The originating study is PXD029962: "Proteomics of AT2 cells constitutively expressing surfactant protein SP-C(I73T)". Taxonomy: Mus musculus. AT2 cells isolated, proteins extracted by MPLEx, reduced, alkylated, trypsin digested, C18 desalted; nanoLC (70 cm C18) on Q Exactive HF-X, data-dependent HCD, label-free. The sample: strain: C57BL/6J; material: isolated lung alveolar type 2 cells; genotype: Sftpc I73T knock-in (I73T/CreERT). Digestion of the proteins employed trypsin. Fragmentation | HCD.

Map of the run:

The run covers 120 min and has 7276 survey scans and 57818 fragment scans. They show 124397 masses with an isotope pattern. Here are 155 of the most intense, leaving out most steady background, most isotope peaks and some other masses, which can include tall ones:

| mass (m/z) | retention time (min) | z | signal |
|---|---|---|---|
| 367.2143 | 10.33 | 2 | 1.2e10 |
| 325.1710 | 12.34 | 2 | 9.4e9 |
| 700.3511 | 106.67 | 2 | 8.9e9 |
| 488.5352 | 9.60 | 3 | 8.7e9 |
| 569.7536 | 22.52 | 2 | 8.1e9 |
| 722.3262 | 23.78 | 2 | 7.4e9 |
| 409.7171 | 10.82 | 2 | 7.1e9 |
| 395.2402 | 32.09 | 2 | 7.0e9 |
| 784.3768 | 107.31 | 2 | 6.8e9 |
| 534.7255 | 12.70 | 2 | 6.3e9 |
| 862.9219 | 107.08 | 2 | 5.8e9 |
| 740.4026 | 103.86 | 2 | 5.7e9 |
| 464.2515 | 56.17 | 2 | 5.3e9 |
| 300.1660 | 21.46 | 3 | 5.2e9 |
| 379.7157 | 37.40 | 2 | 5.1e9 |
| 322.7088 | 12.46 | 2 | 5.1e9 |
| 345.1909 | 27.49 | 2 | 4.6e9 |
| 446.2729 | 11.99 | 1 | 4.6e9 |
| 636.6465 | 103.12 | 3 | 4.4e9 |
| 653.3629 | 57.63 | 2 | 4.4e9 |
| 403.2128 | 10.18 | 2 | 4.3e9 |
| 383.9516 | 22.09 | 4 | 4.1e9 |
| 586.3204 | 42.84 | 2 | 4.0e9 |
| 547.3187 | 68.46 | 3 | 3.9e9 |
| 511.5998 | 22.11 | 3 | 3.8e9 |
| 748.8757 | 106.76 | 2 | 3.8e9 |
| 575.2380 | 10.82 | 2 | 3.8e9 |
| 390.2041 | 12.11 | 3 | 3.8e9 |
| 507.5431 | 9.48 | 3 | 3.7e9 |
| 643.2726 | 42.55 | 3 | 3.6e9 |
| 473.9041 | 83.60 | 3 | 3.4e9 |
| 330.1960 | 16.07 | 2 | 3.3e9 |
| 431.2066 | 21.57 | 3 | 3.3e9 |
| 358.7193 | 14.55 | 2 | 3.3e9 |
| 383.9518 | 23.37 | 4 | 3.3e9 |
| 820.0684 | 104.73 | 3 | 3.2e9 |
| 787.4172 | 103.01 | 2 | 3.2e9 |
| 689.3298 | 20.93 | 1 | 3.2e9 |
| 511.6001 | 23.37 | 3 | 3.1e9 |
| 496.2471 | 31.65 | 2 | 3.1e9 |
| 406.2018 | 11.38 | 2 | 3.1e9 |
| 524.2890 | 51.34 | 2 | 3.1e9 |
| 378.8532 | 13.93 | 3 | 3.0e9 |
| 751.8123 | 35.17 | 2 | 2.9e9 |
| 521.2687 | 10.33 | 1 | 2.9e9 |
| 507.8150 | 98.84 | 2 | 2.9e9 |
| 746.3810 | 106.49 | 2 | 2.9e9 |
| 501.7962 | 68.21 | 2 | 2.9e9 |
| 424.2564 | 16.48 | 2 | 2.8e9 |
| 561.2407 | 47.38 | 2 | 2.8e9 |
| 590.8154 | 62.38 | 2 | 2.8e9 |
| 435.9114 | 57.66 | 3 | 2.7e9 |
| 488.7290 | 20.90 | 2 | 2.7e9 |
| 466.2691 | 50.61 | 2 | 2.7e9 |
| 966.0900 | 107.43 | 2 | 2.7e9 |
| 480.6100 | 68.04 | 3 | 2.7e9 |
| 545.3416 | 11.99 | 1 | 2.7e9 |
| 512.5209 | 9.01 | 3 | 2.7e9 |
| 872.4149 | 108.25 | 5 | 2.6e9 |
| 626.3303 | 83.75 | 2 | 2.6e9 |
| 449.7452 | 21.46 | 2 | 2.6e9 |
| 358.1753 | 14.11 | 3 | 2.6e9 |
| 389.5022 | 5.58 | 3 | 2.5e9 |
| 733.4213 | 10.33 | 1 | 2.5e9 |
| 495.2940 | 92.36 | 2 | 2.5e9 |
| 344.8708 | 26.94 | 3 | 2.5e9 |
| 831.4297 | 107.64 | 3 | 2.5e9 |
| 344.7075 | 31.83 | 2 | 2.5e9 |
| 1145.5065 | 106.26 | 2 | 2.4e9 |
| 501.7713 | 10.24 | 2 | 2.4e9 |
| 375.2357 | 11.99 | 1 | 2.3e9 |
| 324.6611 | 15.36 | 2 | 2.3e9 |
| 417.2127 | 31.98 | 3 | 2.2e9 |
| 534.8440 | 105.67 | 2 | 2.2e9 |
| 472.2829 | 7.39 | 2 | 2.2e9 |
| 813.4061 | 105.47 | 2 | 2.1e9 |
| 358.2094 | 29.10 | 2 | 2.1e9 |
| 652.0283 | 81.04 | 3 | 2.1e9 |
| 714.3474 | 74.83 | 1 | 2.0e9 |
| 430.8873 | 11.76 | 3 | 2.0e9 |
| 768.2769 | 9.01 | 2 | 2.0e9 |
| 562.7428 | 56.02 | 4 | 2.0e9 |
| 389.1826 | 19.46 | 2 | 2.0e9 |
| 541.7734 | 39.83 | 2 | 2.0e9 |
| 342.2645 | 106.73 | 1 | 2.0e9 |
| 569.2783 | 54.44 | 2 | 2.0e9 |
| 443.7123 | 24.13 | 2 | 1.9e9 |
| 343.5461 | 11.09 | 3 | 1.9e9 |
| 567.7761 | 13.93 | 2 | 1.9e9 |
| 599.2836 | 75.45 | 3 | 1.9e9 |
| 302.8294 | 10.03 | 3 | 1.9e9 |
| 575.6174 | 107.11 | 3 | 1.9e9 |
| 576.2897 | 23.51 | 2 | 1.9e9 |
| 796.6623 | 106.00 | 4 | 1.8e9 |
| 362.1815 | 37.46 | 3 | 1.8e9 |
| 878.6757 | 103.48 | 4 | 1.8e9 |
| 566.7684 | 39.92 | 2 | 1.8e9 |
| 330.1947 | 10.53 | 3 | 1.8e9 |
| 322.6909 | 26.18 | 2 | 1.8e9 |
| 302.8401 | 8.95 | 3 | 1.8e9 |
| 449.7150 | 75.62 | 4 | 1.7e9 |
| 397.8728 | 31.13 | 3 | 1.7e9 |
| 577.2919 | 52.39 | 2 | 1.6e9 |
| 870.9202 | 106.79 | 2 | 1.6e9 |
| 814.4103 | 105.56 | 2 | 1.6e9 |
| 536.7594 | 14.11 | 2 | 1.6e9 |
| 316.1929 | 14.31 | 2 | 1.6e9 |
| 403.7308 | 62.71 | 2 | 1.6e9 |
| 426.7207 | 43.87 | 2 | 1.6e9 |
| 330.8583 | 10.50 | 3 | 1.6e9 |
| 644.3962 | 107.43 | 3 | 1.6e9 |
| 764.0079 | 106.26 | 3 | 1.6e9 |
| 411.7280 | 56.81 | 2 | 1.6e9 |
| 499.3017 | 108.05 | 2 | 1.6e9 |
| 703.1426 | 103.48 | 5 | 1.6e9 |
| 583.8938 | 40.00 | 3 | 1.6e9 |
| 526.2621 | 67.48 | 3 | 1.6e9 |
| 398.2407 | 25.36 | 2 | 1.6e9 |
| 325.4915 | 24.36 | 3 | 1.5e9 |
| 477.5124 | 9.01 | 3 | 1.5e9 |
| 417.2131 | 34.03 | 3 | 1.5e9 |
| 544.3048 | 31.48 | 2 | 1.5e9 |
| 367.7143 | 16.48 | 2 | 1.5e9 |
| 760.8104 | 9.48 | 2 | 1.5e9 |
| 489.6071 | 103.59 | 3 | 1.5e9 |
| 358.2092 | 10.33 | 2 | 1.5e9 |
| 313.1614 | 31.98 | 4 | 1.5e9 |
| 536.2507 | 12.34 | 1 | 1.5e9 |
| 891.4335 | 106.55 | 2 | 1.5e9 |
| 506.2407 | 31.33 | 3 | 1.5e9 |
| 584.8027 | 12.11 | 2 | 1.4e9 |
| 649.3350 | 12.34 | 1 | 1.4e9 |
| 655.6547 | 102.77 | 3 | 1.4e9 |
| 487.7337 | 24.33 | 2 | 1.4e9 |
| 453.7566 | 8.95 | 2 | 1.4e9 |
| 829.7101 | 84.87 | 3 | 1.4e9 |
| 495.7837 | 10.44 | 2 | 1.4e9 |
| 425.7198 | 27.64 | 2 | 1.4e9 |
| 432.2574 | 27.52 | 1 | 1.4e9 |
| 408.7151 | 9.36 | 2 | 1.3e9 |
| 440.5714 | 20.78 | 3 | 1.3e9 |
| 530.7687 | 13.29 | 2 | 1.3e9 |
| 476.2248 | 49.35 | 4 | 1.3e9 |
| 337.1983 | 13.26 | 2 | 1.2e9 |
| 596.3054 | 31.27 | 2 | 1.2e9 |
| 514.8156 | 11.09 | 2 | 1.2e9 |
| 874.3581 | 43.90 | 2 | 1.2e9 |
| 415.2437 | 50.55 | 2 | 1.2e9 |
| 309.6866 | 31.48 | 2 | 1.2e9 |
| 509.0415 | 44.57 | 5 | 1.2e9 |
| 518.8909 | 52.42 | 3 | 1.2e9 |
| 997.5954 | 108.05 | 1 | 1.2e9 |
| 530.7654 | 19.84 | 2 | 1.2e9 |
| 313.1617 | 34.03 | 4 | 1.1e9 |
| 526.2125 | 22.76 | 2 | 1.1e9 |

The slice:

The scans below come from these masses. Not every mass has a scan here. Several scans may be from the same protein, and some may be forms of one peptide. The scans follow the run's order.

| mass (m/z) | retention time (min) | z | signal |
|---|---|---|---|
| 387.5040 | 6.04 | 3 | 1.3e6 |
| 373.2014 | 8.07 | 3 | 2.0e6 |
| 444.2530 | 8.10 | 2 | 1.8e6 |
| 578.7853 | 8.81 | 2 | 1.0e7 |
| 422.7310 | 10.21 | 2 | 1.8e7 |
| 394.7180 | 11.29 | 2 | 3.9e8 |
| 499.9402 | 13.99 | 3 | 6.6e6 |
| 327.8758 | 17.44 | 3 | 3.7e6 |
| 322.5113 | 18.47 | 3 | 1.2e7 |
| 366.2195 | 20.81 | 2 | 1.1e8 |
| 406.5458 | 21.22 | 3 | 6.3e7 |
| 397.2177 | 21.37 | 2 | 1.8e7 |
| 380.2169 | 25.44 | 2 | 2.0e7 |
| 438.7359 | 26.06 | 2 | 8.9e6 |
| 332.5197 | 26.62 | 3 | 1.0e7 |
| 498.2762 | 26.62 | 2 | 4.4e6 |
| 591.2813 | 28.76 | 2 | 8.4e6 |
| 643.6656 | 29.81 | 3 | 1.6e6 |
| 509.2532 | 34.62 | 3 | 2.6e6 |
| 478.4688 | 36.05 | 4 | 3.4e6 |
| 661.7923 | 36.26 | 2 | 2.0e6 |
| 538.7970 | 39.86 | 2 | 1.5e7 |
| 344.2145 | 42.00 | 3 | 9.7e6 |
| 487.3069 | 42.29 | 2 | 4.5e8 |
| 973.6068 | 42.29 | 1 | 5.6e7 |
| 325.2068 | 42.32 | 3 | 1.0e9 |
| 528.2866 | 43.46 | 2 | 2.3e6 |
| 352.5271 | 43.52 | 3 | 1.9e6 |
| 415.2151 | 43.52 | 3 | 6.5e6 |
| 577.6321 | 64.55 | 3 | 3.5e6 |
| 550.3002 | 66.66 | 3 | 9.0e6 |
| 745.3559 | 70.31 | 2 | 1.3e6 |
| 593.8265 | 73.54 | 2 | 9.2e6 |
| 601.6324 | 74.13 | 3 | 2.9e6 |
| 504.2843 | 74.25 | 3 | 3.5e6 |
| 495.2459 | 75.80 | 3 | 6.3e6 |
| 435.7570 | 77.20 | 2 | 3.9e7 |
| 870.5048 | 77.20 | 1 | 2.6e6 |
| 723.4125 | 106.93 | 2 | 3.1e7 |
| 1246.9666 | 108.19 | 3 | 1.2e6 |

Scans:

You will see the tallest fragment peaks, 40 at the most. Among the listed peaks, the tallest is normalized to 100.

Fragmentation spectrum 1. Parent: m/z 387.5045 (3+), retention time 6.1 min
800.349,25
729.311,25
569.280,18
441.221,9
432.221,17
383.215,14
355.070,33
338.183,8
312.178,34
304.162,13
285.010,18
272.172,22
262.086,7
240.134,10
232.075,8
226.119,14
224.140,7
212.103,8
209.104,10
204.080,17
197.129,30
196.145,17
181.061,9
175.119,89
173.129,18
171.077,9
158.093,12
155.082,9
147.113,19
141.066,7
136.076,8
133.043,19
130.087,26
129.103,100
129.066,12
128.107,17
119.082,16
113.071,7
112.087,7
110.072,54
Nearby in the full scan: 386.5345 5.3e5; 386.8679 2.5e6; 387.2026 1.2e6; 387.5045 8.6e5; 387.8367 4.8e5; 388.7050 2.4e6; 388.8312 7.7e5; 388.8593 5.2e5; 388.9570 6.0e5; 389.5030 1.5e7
Interpretation: VTC[+57.0215]AC[+57.0215]QEHR (confidence 98%)
Assignments: immonium H at 110.072, immonium R-NH3 at 112.087, immonium C(cam) at 133.043, y1-NH3 at 158.093, a2 at 173.129, y1 at 175.119, y2 at 312.178, y3 at 441.221, y4 at 569.280, y5 at 729.311, y6 at 800.349

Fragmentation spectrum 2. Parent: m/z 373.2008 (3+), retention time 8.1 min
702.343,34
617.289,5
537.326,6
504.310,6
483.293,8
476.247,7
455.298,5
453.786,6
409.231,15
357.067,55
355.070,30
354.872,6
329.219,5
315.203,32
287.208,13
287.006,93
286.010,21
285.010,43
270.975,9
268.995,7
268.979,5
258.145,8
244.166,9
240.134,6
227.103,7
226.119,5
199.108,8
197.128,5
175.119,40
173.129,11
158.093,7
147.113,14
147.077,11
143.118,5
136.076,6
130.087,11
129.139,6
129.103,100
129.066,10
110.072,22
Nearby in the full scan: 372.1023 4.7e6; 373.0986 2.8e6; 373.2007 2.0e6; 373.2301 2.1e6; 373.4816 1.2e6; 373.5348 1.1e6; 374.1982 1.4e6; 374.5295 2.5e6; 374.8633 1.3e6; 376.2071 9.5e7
Interpretation: SSLKPESNQK (confidence 90%)
Assignments: y1-H2O at 129.103, y1-NH3 at 130.087, a2 at 147.077, y1 at 147.113, y2-NH3 at 258.145, y4 at 476.247, y6 at 702.343

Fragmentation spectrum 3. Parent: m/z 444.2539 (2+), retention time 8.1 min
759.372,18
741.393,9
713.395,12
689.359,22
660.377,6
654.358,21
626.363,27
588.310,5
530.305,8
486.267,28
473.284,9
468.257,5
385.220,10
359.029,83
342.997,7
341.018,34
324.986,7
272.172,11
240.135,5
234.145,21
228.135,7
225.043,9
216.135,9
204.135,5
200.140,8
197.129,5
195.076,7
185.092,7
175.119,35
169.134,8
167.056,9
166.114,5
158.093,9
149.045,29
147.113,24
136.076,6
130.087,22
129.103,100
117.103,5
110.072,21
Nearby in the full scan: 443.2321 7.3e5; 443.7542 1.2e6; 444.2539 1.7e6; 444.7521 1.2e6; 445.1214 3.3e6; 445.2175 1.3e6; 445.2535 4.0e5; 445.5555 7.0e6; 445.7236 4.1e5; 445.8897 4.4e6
Interpretation: RVETPASK (confidence 99%)
Assignments: y1-H2O at 129.103, y1-NH3 at 130.087, y1 at 147.113, y2-H2O at 216.135, y2 at 234.145, b3 at 385.220, b4-H2O at 468.257, b4 at 486.267, a6 at 626.363, b6 at 654.358, a7 at 713.395, b7 at 741.393

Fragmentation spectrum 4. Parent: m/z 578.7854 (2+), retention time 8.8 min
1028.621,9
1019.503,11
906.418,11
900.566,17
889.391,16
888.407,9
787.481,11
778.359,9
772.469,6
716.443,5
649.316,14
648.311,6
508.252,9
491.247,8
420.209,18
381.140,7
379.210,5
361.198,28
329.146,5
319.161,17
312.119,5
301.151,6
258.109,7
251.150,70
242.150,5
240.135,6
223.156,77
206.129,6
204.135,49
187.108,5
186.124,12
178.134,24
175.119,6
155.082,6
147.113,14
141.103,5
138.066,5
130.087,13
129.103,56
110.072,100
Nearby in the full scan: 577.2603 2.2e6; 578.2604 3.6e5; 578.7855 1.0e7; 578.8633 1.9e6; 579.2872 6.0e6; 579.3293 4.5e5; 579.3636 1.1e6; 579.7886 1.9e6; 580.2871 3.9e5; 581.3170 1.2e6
Interpretation: HLQEASATDGK (confidence 99%)
Assignments: immonium H at 110.072, y1-H2O at 129.103, y1-NH3 at 130.087, y1 at 147.113, y2-H2O at 186.124, y2-NH3 at 187.108, y2 at 204.135, a2 at 223.156, internal-LQ at 242.150, b2 at 251.150, internal-QE at 258.109, y3-H2O at 301.151, y3 at 319.161, internal-QEA at 329.146, b3-H2O at 361.198, b3 at 379.210, y4 at 420.209, y5 at 491.247, b4 at 508.252, b6-H2O at 648.311, y7 at 649.316, y8 at 778.359, y9-H2O at 888.407, y9-NH3 at 889.391, y9 at 906.418, y10 at 1019.503

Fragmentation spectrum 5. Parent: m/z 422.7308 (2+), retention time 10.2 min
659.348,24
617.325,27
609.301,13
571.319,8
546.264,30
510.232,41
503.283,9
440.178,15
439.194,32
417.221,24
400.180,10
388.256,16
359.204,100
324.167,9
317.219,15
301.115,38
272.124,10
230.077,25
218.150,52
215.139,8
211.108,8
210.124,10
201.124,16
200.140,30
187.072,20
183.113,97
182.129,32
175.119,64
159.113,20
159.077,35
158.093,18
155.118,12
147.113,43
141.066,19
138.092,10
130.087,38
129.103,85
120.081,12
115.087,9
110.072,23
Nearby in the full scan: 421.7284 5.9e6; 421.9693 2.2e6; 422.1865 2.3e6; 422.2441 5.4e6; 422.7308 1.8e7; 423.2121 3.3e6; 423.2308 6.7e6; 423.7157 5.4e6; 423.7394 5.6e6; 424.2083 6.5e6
Interpretation: QVNDAVAK (confidence 99%)
Assignments: y1-H2O at 129.103, y1-NH3 at 130.087, y1 at 147.113, a2 at 200.140, y2-NH3 at 201.124, b2-H2O at 210.124, b2-NH3 at 211.108, y2 at 218.150, internal-NDA at 301.115, y3 at 317.219, b3-H2O at 324.167, y4 at 388.256, internal-VNDA at 400.180, b4-H2O at 439.194, b4-NH3 at 440.178, y5 at 503.283, b5-H2O at 510.232, b6-H2O at 609.301, y6 at 617.325

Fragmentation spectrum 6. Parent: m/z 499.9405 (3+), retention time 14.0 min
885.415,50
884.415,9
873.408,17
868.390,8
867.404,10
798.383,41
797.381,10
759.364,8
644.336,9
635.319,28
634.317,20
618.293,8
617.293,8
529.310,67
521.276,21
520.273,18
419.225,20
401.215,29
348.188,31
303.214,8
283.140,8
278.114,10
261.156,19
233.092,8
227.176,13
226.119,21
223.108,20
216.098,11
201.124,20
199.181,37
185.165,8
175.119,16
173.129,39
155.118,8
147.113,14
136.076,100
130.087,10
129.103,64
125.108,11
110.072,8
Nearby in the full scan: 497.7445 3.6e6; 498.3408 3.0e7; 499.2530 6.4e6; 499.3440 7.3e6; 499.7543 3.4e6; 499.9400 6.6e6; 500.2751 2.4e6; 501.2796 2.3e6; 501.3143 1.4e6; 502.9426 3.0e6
Interpretation: ILVGNKNDDPERK (confidence 99%)
Assignments: y1-H2O at 129.103, y1-NH3 at 130.087, y1 at 147.113, a2 at 199.181, b2 at 227.176, y2 at 303.214, b8-NH3^2 at 419.225, y4 at 529.310, y5 at 644.336, y6 at 759.364, y7 at 873.408
Another precursor seems to contribute: LSYNTASNK (2+, m/z 499.25): b2 at 201.124, y2 at 261.156, y3 at 348.188, y5 at 520.273, y6 at 634.317, y7 at 797.381, y8 at 884.415

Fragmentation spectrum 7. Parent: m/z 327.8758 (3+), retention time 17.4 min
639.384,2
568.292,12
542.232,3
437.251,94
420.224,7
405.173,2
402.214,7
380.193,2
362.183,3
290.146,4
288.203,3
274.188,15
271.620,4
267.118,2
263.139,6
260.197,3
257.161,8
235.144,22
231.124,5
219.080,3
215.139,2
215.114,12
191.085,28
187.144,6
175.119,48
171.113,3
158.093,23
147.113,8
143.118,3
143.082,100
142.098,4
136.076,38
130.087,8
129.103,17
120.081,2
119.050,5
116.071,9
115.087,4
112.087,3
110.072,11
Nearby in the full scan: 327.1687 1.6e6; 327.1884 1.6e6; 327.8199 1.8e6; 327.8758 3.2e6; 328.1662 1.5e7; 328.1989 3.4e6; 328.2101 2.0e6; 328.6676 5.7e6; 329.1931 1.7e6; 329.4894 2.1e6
Interpretation: TLKHELLK (confidence 90%)
Assignments: immonium H at 110.072, y1-H2O at 129.103, y1-NH3 at 130.087, y1 at 147.113, y3^2 at 187.144, b2 at 215.139, y2 at 260.197, y5 at 639.384

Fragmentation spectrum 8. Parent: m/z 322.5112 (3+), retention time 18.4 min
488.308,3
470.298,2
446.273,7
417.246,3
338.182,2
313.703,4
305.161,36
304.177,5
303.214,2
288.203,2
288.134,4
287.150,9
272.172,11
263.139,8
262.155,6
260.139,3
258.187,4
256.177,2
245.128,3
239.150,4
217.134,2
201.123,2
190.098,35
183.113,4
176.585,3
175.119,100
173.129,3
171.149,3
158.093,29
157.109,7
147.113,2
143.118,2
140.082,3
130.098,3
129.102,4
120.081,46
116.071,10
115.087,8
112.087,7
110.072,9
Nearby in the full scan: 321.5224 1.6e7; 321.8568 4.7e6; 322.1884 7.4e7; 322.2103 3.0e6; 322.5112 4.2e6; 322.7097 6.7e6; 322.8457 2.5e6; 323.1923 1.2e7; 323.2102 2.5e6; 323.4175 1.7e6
Interpretation: SLHELNPR (confidence 50%); or LSHPNELR (confidence 10%)
Assignments (top candidate): immonium H at 110.072, immonium R-NH3 at 112.087, y1-H2O at 157.109, y1-NH3 at 158.093, a2 at 173.129, y1 at 175.119, b2-H2O at 183.113, b2 at 201.123, y2 at 272.172, b3 at 338.182

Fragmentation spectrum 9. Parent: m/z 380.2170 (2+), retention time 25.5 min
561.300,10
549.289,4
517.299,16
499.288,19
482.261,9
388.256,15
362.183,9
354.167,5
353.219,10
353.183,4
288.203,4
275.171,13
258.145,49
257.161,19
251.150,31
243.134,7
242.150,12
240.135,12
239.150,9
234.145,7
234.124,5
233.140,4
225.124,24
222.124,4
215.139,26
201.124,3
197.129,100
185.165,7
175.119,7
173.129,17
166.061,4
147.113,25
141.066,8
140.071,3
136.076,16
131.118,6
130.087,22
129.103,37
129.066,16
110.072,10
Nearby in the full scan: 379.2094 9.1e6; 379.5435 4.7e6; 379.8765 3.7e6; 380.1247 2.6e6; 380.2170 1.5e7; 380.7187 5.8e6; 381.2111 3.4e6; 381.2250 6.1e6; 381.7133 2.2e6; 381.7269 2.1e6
Interpretation: ELEALGK (confidence 45%); or EIEAIGK (confidence 5%)
Assignments (top candidate): y1-H2O at 129.103, y1-NH3 at 130.087, y1 at 147.113, a2 at 215.139, b2-H2O at 225.124, internal-ALG at 242.150, b2 at 243.134, b3-H2O at 354.167, y4 at 388.256, y5-H2O at 499.288, y5 at 517.299

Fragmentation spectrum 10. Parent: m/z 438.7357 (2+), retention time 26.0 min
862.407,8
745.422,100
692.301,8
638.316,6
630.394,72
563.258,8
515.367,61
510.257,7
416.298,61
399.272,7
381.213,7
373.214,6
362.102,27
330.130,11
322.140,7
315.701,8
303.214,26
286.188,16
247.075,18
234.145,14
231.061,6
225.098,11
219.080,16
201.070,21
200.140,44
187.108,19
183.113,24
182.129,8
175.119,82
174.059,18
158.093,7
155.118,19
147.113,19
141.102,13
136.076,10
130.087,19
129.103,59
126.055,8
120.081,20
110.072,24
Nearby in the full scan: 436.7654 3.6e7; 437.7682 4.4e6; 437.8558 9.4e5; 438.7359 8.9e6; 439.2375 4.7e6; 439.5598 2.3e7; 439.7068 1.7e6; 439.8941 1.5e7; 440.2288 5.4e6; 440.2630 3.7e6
Interpretation: MDDLKVR (confidence 90%)
Assignments: y1-NH3 at 158.093, y1 at 175.119, a2 at 219.080, internal-DD at 231.061, b2 at 247.075, y5^2 at 315.701, b3 at 362.102, y6^2 at 373.214, y4 at 515.367, y5 at 630.394, y6 at 745.422
Another precursor seems to contribute: NIQVSHQEFSK (3+, m/z 439.56): y1 at 147.113, y2 at 234.145, y3 at 381.213, y4 at 510.257, y5 at 638.316, y7 at 862.407

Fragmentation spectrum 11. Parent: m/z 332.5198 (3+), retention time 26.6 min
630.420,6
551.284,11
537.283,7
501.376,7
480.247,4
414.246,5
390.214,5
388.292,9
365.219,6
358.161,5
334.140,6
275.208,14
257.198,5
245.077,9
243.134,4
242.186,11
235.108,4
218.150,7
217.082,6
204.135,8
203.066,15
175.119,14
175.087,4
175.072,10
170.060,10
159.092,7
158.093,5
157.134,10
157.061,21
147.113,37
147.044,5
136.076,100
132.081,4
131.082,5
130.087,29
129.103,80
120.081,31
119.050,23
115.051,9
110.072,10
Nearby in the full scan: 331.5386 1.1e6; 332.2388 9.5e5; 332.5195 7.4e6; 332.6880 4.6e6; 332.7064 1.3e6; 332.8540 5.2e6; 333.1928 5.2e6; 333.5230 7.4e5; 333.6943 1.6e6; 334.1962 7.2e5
Interpretation: YSDELLKK (confidence 99%)
Assignments: y1-H2O at 129.103, y1-NH3 at 130.087, immonium Y at 136.076, y1 at 147.113, y2-H2O at 257.198, y2 at 275.208, internal-DEL at 358.161, y3 at 388.292, y4 at 501.376, y5 at 630.420

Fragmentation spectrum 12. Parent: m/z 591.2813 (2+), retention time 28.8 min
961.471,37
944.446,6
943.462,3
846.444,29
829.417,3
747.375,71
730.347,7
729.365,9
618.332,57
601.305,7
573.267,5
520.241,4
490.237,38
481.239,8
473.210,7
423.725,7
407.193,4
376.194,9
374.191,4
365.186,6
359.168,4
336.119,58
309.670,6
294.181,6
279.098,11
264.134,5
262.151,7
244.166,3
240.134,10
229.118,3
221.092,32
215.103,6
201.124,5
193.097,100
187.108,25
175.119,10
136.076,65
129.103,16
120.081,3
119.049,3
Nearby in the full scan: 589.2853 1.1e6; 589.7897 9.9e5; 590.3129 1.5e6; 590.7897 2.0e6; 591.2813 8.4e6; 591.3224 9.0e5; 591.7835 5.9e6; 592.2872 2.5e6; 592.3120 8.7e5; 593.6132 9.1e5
Interpretation: GYDVEKNNSR (confidence 99%)
Assignments: immonium Y at 136.076, y1 at 175.119, internal-DV-CO at 187.108, a2 at 193.097, internal-VE-CO at 201.124, internal-DV at 215.103, b2 at 221.092, internal-VE at 229.118, y2 at 262.151, internal-YD at 279.098, y5^2 at 309.670, b3 at 336.119, y3-NH3 at 359.168, y6-H2O^2 at 365.186, y6^2 at 374.191, y3 at 376.194, y7^2 at 423.725, y4-NH3 at 473.210, y8^2 at 481.239, y4 at 490.237, y5-NH3 at 601.305, y5 at 618.332, y6-H2O at 729.365, y6-NH3 at 730.347, y6 at 747.375, y7-NH3 at 829.417, y7 at 846.444, y8-H2O at 943.462, y8-NH3 at 944.446, y8 at 961.471

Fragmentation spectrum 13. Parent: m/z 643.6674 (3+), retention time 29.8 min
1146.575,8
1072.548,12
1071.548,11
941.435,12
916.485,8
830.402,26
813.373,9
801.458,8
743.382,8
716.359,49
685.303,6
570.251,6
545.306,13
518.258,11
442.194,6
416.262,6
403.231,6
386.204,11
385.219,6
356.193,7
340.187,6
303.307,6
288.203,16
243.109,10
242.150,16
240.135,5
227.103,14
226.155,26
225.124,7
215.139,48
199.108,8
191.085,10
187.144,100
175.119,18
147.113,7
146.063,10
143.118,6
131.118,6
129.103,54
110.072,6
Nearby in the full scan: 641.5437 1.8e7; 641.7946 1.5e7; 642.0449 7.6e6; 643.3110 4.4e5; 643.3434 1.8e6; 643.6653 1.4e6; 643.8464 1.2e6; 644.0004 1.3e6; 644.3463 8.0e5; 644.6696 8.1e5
Interpretation: MSPKPELTEDQKQEIR (confidence 90%)
Assignments: y1 at 175.119, a2 at 191.085, y2 at 288.203, y4 at 545.306, y12^2 at 743.382, y6 at 801.458, y7 at 916.485, y9 at 1146.575

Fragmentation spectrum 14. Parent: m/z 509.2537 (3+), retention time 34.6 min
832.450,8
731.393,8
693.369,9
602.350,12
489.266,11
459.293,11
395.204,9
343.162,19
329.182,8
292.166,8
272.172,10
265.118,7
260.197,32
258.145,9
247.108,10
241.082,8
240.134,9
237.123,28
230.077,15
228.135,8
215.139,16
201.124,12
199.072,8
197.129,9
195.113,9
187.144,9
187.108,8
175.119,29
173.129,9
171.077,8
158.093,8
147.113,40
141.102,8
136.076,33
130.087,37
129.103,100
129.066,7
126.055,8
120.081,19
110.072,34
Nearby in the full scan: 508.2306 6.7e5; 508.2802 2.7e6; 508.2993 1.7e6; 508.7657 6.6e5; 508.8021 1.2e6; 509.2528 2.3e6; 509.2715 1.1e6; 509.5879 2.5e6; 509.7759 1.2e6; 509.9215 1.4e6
Interpretation: TYKGSEEELNDIK (confidence 99%)
Assignments: y1-H2O at 129.103, y1-NH3 at 130.087, immonium Y at 136.076, y1 at 147.113, a2 at 237.123, b2-H2O at 247.108, y2 at 260.197, b2 at 265.118, internal-LND at 343.162, y4 at 489.266, y5 at 602.350, y6 at 731.393

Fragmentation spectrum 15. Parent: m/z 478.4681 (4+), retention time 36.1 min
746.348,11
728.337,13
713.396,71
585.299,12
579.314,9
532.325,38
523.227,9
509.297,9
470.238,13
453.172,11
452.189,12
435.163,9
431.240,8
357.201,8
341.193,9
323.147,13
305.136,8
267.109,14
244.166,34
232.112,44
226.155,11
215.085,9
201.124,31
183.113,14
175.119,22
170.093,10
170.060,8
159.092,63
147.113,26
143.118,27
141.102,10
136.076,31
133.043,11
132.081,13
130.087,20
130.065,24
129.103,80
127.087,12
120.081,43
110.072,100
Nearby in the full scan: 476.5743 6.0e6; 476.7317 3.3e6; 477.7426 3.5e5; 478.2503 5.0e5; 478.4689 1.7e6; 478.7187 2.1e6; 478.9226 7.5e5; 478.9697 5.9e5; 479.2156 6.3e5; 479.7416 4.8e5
Interpretation: ANHEADDWC[+57.0215]VPSREPK (confidence 90%)
Assignments: immonium H at 110.072, y1-H2O at 129.103, y1-NH3 at 130.087, immonium C(cam) at 133.043, y1 at 147.113, immonium W at 159.092, y2-H2O at 226.155, y2 at 244.166, internal-HE at 267.109, b3-H2O at 305.136, b3 at 323.147, internal-PSR at 341.193, y6^2 at 357.201, b4-NH3 at 435.163, b4 at 452.189, internal-HEAD at 453.172, internal-PSRE at 470.238, b5 at 523.227, y6 at 713.396

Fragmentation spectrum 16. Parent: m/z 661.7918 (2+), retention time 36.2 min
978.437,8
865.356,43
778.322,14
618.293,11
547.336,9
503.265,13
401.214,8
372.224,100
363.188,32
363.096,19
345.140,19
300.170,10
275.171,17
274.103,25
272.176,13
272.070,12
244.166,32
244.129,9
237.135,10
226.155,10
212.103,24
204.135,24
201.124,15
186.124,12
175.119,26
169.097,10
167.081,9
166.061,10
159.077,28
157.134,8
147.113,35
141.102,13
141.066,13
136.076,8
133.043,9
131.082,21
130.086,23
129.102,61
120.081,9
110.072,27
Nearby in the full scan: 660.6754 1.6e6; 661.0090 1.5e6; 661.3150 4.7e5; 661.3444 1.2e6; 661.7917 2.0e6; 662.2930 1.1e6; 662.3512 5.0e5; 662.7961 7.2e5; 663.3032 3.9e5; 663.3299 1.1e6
Interpretation: ASADLSC[+57.0215]DMPAGK (confidence 99%)
Assignments: y1-H2O at 129.102, y1-NH3 at 130.086, a2 at 131.082, immonium C(cam) at 133.043, b2-H2O at 141.066, internal-PA-CO at 141.102, y1 at 147.113, b2 at 159.077, internal-PA at 169.097, y2-H2O at 186.124, internal-LS at 201.124, y2 at 204.135, b3-H2O at 212.103, internal-SAD at 274.103, y3 at 275.171, b4 at 345.140, internal-SC[+57.0215]D at 363.096, y4 at 372.224, y5 at 503.265, y6 at 618.293, y7 at 778.322, y8 at 865.356, y9 at 978.437

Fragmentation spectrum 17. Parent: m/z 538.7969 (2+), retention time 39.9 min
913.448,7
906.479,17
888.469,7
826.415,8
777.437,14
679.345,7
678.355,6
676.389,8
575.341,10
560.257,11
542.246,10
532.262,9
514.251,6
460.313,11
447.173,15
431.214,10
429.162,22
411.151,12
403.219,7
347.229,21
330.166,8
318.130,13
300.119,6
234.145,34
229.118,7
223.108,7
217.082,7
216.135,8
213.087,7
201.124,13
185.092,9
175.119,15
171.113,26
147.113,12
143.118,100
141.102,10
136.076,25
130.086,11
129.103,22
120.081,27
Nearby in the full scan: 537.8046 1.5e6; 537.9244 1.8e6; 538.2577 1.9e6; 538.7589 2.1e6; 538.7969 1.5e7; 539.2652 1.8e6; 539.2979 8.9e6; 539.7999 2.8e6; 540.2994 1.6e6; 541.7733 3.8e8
Interpretation: AVETTDIISK (confidence 99%)
Assignments: y1-H2O at 129.103, y1-NH3 at 130.086, a2 at 143.118, y1 at 147.113, b2 at 171.113, internal-IS at 201.124, y2-H2O at 216.135, internal-TD at 217.082, internal-VE at 229.118, y2 at 234.145, internal-TTD-H2O at 300.119, internal-TTD at 318.130, internal-VET at 330.166, y3 at 347.229, internal-VETT at 431.214, internal-ETTD at 447.173, y4 at 460.313, y5 at 575.341, y6 at 676.389, y7 at 777.437, y8-H2O at 888.469, y8 at 906.479

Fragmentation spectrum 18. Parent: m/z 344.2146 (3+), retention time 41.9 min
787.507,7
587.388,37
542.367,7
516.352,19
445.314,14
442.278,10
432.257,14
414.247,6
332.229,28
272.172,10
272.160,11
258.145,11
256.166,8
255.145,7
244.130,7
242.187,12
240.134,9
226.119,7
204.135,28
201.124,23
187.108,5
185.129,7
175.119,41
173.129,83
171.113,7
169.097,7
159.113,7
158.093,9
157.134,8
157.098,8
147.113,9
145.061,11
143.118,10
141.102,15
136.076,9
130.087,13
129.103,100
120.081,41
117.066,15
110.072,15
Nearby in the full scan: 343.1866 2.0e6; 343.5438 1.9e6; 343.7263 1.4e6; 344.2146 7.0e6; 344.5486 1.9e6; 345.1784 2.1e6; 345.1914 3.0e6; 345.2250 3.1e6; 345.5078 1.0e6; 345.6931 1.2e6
Interpretation: SGVSLAALK[+57.0215]K (confidence 70%)
Assignments: a2 at 117.066, y1-H2O at 129.103, y1-NH3 at 130.087, b2 at 145.061, y1 at 147.113, b3-H2O at 226.119, b3 at 244.130, internal-LAA at 256.166, internal-SLA at 272.160, y2 at 332.229, y3 at 445.314, y4 at 516.352, y5 at 587.388, y7 at 787.507

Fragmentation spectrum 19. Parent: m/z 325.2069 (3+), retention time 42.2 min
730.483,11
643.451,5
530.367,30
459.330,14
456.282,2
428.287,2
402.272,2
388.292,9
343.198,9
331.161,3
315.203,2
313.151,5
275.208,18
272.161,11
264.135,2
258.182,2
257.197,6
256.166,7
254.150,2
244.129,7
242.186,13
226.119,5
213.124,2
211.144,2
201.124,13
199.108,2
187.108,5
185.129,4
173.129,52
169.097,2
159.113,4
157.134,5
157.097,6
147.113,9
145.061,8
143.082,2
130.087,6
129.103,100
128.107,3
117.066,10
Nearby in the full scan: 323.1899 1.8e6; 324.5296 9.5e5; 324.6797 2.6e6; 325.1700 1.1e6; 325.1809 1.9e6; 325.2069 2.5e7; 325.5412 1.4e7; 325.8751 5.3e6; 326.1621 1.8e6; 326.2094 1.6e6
Interpretation: SGVSLAALKK (confidence 99%)
Assignments: a2 at 117.066, y1-H2O at 129.103, y1-NH3 at 130.087, b2 at 145.061, y1 at 147.113, b3-H2O at 226.119, b3 at 244.129, internal-SLA-H2O at 254.150, internal-LAA at 256.166, y2-H2O at 257.197, y2-NH3 at 258.182, internal-SLA at 272.161, y2 at 275.208, b4-H2O at 313.151, b4 at 331.161, internal-SLAA at 343.198, y3 at 388.292, y4 at 459.330, y5 at 530.367, y6 at 643.451, y7 at 730.483

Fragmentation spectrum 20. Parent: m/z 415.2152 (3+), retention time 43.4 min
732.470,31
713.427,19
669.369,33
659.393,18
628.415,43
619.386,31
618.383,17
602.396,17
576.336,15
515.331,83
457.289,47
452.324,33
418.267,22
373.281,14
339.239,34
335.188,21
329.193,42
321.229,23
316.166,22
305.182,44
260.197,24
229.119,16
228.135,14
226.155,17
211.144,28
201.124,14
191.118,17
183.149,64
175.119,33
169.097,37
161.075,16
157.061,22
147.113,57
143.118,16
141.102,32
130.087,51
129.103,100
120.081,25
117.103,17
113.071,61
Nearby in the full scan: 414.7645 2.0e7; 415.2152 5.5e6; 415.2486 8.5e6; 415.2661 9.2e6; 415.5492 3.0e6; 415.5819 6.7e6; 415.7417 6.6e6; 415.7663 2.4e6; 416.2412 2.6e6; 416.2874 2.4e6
Interpretation: GMPAFAPDKPGR (confidence 70%)
Assignments: immonium F at 120.081, a2 at 161.075, y1 at 175.119, y3 at 329.193, y6^2 at 335.188, y4 at 457.289, y6 at 669.369

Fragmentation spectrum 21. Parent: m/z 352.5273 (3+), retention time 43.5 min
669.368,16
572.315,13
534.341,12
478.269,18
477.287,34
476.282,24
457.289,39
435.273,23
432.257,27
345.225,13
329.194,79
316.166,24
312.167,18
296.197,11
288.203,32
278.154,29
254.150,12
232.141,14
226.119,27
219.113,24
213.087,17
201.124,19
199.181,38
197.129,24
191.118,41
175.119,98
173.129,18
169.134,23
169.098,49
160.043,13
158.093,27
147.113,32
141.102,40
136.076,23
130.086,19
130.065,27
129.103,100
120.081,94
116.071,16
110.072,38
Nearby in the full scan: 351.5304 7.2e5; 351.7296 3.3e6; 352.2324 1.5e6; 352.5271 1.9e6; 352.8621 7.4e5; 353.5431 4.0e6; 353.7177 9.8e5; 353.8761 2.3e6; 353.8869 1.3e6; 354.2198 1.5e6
Interpretation: PAFAPDKPGR (confidence 99%)
Assignments: immonium F at 120.081, a2 at 141.102, y1-NH3 at 158.093, b2 at 169.098, y1 at 175.119, internal-AF-CO at 191.118, internal-PD at 213.087, internal-AF at 219.113, y2 at 232.141, y3-NH3 at 312.167, b3 at 316.166, y3 at 329.194, y4 at 457.289, y5 at 572.315, y6 at 669.368

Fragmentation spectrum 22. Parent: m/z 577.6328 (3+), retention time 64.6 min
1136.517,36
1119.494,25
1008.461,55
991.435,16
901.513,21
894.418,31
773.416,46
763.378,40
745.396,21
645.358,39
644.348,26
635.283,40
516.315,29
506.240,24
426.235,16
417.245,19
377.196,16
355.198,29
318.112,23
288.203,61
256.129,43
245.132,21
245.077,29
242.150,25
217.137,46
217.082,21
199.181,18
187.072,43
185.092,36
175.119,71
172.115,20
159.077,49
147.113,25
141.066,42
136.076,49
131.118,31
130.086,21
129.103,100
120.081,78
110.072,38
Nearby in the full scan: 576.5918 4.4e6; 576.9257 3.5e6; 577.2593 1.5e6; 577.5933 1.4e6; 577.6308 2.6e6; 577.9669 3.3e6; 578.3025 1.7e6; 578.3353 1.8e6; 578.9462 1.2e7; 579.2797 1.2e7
Interpretation: GEMLLNGDKQEVEIR (confidence 99%)
Assignments: a2 at 159.077, y1 at 175.119, b2 at 187.072, y2 at 288.203, b3 at 318.112, y3 at 417.245, y4 at 516.315, y5 at 645.358, y6 at 773.416, y7 at 901.513

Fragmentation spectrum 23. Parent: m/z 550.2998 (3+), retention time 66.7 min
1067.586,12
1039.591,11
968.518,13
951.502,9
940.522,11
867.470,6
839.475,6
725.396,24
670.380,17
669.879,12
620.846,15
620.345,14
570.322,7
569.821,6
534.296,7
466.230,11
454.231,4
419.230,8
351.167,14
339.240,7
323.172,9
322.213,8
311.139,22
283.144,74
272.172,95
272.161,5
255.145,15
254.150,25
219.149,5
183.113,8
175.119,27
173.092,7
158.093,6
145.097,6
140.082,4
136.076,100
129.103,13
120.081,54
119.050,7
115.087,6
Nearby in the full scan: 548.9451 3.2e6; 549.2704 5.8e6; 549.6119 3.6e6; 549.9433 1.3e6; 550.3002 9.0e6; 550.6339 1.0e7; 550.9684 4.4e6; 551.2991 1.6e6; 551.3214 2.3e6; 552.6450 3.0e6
Interpretation: YFVTAVSRPGLGEPR (confidence 99%)
Assignments: immonium F at 120.081, immonium Y at 136.076, internal-TA-CO at 145.097, y1-NH3 at 158.093, internal-TA at 173.092, y1 at 175.119, internal-VTA-H2O at 254.150, y2-NH3 at 255.145, internal-VTA at 272.161, y2 at 272.172, a2 at 283.144, b2 at 311.139, internal-FVTA at 419.230, internal-PGLGE at 454.231, y11^2 at 569.821, y11^2 13C at 570.322, y12^2 at 620.345, y12^2 13C at 620.846, y13^2 at 669.879, y13^2 13C at 670.380, y7 at 725.396, y9-NH3 at 951.502

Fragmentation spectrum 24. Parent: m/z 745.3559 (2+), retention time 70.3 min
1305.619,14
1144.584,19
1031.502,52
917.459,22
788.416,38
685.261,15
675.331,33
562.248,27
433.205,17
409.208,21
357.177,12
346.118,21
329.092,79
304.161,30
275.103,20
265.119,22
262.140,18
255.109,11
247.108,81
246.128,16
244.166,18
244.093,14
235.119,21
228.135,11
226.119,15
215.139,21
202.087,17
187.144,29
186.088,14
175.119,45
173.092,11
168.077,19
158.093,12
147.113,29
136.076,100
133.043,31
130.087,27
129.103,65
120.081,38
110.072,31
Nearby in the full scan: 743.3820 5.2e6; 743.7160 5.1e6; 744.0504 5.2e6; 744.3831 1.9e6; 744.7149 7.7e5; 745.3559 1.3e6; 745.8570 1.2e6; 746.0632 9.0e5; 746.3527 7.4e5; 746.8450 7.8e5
Interpretation: QGC[+57.0215]INEIIEEER (confidence 99%)
Assignments: immonium C(cam) at 133.043, a2 at 158.093, b2-H2O at 168.077, y1 at 175.119, b2 at 186.088, y2 at 304.161, b3-NH3 at 329.092, b3 at 346.118, internal-INE at 357.177, y3 at 433.205, y4 at 562.248, y5 at 675.331, b6-NH3 at 685.261, y6 at 788.416, y7 at 917.459, y8 at 1031.502, y9 at 1144.584

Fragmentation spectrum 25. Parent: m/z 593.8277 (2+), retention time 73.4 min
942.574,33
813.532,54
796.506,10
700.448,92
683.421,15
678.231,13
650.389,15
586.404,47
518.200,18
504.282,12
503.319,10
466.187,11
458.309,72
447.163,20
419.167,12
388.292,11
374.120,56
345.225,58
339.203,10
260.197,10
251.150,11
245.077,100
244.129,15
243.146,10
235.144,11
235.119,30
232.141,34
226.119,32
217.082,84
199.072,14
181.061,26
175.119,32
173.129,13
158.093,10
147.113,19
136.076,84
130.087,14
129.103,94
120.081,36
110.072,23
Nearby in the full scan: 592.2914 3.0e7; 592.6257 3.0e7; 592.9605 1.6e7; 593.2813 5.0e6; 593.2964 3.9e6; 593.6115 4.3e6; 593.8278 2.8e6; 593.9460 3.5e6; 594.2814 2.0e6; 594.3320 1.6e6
Interpretation: no reliable match

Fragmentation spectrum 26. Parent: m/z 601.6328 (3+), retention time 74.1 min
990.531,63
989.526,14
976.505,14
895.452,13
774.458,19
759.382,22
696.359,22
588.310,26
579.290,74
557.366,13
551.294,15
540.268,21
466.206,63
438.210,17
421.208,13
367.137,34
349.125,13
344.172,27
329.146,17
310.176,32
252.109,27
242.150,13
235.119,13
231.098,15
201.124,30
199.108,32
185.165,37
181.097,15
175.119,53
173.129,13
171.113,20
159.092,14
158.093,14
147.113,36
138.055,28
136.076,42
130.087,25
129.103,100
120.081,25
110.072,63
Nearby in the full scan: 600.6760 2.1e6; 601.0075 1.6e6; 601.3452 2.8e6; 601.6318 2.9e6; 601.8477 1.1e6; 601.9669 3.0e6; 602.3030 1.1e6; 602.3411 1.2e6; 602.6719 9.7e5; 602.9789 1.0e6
Interpretation: HNDVIPTMAQGVTEYK (confidence 99%)
Assignments: immonium H at 110.072, y1-H2O at 129.103, y1-NH3 at 130.087, immonium Y at 136.076, y1 at 147.113, internal-PT-CO at 171.113, internal-VT-CO at 173.129, internal-PT-H2O at 181.097, internal-PT at 199.108, internal-VT at 201.124, internal-TE at 231.098, b2 at 252.109, y2 at 310.176, internal-NDV at 329.146, b3-H2O at 349.125, b3 at 367.137, y3-H2O at 421.208, a4 at 438.210, b4 at 466.206, y4 at 540.268, a5 at 551.294, b5 at 579.290, y6 at 696.359, b7-H2O at 759.382, y8 at 895.452

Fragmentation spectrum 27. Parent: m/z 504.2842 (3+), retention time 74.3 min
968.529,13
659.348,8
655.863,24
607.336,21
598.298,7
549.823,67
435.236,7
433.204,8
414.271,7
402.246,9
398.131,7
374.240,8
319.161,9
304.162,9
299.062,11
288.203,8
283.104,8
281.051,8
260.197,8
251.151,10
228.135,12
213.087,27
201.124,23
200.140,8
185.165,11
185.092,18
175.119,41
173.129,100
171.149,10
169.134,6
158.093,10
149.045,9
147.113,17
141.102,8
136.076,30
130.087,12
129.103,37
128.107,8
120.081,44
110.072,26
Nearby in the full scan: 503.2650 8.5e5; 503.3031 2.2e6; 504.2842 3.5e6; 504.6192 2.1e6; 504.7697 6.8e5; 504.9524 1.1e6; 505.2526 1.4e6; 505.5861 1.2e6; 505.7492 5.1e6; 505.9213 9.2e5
Interpretation: SLPDLGLRQENIR (confidence 99%)
Assignments: y1-NH3 at 158.093, a2 at 173.129, y1 at 175.119, internal-PD-CO at 185.092, internal-NI-CO at 200.140, b2 at 201.124, internal-PD at 213.087, internal-NI at 228.135, y2 at 288.203, y3 at 402.246, y9^2 at 549.823, y10^2 at 607.336, y11^2 at 655.863, y5 at 659.348, y8-NH3 at 968.529

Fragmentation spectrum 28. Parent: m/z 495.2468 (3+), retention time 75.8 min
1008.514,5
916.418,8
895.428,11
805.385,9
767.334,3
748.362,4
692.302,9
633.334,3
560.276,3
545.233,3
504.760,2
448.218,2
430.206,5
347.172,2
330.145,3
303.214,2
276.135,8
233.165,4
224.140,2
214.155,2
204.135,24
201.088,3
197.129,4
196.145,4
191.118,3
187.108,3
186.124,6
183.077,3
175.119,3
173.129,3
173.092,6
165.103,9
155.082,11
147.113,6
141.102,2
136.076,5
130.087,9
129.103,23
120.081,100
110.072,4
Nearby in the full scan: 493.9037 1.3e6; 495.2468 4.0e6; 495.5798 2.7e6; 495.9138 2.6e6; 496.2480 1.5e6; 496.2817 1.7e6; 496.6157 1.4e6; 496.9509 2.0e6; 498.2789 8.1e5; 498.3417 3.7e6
Interpretation: EAFQLFDRTGDGK (confidence 99%)
Assignments: immonium F at 120.081, y1-H2O at 129.103, y1-NH3 at 130.087, y1 at 147.113, a2 at 173.092, b2-H2O at 183.077, y2-H2O at 186.124, y2-NH3 at 187.108, b2 at 201.088, y2 at 204.135, internal-FQ at 276.135, b3-H2O at 330.145, internal-AFQ at 347.172, internal-DRTG at 430.206, y8^2 at 448.218, y9^2 at 504.760, y10-NH3^2 at 560.276, y6 at 633.334, y7 at 748.362, y8 at 895.428, y9 at 1008.514

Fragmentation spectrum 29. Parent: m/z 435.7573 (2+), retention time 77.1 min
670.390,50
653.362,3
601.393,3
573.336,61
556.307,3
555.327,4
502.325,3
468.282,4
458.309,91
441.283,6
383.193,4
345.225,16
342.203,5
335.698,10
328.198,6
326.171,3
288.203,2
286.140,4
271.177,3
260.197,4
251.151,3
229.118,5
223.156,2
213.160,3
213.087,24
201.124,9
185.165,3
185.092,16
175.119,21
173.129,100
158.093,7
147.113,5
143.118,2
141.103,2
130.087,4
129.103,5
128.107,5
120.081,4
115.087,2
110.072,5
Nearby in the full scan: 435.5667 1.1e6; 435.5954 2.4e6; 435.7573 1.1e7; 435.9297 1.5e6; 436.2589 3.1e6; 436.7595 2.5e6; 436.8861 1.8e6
Relative to scan 27, this peptide measures about 640.33 Da lighter. The peaks in common include that scan's b2, y1 and y2. Moved by the same mass, divided by the ion's charge: that scan's y11^2 to 335.698 (y6^2 here).
Interpretation: SLPDLGLR (confidence 99%)
Assignments: y1-NH3 at 158.093, a2 at 173.129, y1 at 175.119, internal-PD-CO at 185.092, b2 at 201.124, internal-PD at 213.087, internal-DL at 229.118, y2-NH3 at 271.177, internal-DLG at 286.140, y2 at 288.203, internal-LPD at 326.171, y3-NH3 at 328.198, y6^2 at 335.698, y3 at 345.225, internal-PDLG at 383.193, y4-NH3 at 441.283, y4 at 458.309, y5-H2O at 555.327, y5-NH3 at 556.307, y5 at 573.336, y6-NH3 at 653.362, y6 at 670.390

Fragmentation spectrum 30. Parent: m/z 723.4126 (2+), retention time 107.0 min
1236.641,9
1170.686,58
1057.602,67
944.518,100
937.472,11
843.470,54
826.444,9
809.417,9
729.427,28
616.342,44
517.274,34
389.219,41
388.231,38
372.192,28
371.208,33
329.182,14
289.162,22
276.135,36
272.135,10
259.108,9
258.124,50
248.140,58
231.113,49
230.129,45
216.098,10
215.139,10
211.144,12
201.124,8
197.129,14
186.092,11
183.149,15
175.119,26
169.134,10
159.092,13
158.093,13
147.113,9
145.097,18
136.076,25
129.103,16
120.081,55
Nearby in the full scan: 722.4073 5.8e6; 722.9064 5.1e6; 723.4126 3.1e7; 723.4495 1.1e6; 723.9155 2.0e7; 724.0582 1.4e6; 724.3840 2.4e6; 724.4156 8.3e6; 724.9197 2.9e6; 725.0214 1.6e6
Interpretation: QFLLTNLVEVGGR (confidence 99%)
Assignments: immonium F at 120.081, y1-NH3 at 158.093, y1 at 175.119, internal-LT-H2O at 197.129, internal-LT at 215.139, internal-TN at 216.098, a2 at 248.140, b2-H2O at 258.124, b2-NH3 at 259.108, y3-NH3 at 272.135, b2 at 276.135, y3 at 289.162, internal-LTN at 329.182, b3-H2O at 371.208, b3-NH3 at 372.192, y4 at 388.231, b3 at 389.219, y5 at 517.274, y6 at 616.342, y7 at 729.427, y8-NH3 at 826.444, y8 at 843.470, y9 at 944.518, y10 at 1057.602, y11 at 1170.686

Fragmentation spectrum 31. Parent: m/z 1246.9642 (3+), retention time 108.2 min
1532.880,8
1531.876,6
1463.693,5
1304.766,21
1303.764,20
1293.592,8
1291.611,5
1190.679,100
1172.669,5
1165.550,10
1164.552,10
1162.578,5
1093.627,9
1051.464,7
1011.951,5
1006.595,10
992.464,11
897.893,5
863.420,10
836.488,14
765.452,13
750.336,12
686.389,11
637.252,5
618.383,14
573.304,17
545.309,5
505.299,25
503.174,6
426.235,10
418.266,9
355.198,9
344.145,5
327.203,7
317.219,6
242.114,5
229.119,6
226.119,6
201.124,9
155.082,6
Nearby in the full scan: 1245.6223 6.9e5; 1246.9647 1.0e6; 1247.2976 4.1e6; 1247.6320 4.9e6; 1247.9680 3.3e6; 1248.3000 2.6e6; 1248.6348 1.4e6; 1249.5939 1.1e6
Interpretation: ATEPQNC[+57.0215]HLIEGLENGSEDIDILPSGLAFISTGLK (confidence 90%)
Assignments: b2-H2O at 155.082, y4-NH3^2 at 201.124, internal-PQ at 226.119, internal-DI at 229.119, internal-PSG at 242.114, y3 at 317.219, internal-DID at 344.145, internal-LPSG at 355.198, y4 at 418.266, internal-PSGLA at 426.235, y5 at 505.299, internal-PSGLAF at 573.304, y6 at 618.383, internal-PQNC[+57.0215]H at 637.252, internal-PQNC[+57.0215]HL at 750.336, y7 at 765.452, y8 at 836.488, y10 at 1006.595, b9 at 1051.464, y11 at 1093.627, b10 at 1164.552, b10 13C at 1165.550, y12-H2O at 1172.669, y12 at 1190.679, b11 at 1293.592, y13 at 1303.764, y13 13C at 1304.766, b13 at 1463.693, y15 at 1531.876, y15 13C at 1532.880

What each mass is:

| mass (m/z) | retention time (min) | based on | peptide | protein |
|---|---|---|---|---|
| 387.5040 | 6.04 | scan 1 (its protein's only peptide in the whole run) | VTC[+57.0215]AC[+57.0215]QEHR | Rab34 (rests on one peptide) |
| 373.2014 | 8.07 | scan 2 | SSLKPESNQK | Gm12695 |
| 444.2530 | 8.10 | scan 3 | RVETPASK | Septin9 |
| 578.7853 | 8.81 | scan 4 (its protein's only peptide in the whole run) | HLQEASATDGK | Gpr107 (rests on one peptide) |
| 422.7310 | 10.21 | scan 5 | QVNDAVAK | Aldh5a1 |
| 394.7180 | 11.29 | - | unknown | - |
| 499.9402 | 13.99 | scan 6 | ILVGNKNDDPERK | Rab35 |
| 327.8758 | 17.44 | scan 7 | TLKHELLK | Pon3 |
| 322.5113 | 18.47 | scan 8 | SLHELNPR (only a guess) | QNG1, if the peptide is right |
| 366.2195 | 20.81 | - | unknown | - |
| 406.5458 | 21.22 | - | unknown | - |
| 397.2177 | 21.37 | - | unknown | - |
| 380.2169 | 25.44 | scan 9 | ELEALGK (only a guess) | Sestd1 (or a close relative), if the peptide is right |
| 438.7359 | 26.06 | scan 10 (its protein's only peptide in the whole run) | MDDLKVR | Uncharacterized protein (Q9CTW9) (rests on one peptide) |
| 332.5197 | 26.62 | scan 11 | YSDELLKK | QNG1 |
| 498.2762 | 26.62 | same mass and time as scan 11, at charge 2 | YSDELLKK | QNG1 |
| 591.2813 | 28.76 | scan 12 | GYDVEKNNSR | H1-2 (or a close relative) |
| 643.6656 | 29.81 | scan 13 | MSPKPELTEDQKQEIR | Cetn2 |
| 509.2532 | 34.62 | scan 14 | TYKGSEEELNDIK | Dnajc9 |
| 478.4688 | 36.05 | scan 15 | ANHEADDWC[+57.0215]VPSREPK | Pdk1 |
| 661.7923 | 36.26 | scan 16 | ASADLSC[+57.0215]DMPAGK | Gm12695 |
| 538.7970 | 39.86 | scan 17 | AVETTDIISK | Pgam5 |
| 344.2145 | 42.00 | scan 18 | SGVSLAALK[+57.0215]K (uncertain) | H1-2 (or a close relative), if the peptide is right |
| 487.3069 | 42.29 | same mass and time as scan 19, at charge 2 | SGVSLAALKK | H1-2 (or a close relative) |
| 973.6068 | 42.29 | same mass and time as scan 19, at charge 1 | SGVSLAALKK | H1-2 (or a close relative) |
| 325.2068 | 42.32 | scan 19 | SGVSLAALKK | H1-2 (or a close relative) |
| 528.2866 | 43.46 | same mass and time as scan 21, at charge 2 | PAFAPDKPGR | Pon3 |
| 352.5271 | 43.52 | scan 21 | PAFAPDKPGR | Pon3 |
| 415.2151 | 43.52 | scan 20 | GMPAFAPDKPGR (uncertain) | Pon3, if the peptide is right |
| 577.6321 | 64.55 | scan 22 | GEMLLNGDKQEVEIR | QNG1 |
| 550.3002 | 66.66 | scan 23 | YFVTAVSRPGLGEPR | H2-K1 |
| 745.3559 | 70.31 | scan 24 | QGC[+57.0215]INEIIEEER | Mns1 |
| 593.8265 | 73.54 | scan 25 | unknown | - |
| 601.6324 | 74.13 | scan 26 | HNDVIPTMAQGVTEYK | Pdk1 |
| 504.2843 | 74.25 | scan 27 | SLPDLGLRQENIR | Pc |
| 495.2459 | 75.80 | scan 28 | EAFQLFDRTGDGK | Myl6 |
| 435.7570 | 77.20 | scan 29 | SLPDLGLR | Pc |
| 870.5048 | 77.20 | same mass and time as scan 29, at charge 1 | SLPDLGLR | Pc |
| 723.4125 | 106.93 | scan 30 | QFLLTNLVEVGGR | Abhd11 |
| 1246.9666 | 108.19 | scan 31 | ATEPQNC[+57.0215]HLIEGLENGSEDIDILPSGLAFISTGLK | Pon3 |

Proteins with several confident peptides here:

- Scans 2 and 16: 2 peptides of Uncharacterized protein C1orf87 homolog (Gm12695, A2AGB2). These scans cover residues 91-100 and 389-401 of its 545 residues.
- Scans 7, 21 and 31: 3 peptides of Serum paraoxonase/lactonase 3 (Pon3, Q62087). These scans cover residues 36-70, 75-84 and 157-164 of its 354 residues. Scan 20 may belong here too.
- Scans 11 and 22: 2 peptides of Queuosine 5'-phosphate N-glycosylase/hydrolase (QNG1, G3X8U3). These scans cover residues 252-259 and 263-277 of its 338 residues. Scan 8 may belong here too.
- Scans 12 and 19: 2 peptides of Histone H1.2 (H1-2, P15864). These scans cover residues 55-64 and 70-79 of its 212 residues. Each could also come from a close relative. Scan 18 may belong here too.
- Scans 15 and 26: 2 peptides of [Pyruvate dehydrogenase (acetyl-transferring)] kinase isozyme 1, mitochondrial (Pdk1, Q8BFP9). These scans cover residues 149-164 and 411-426 of its 434 residues.
- Scans 27 and 29: 2 peptides of Pyruvate carboxylase, mitochondrial (Pc, Q05920). These scans cover residues 356-368 of its 1178 residues.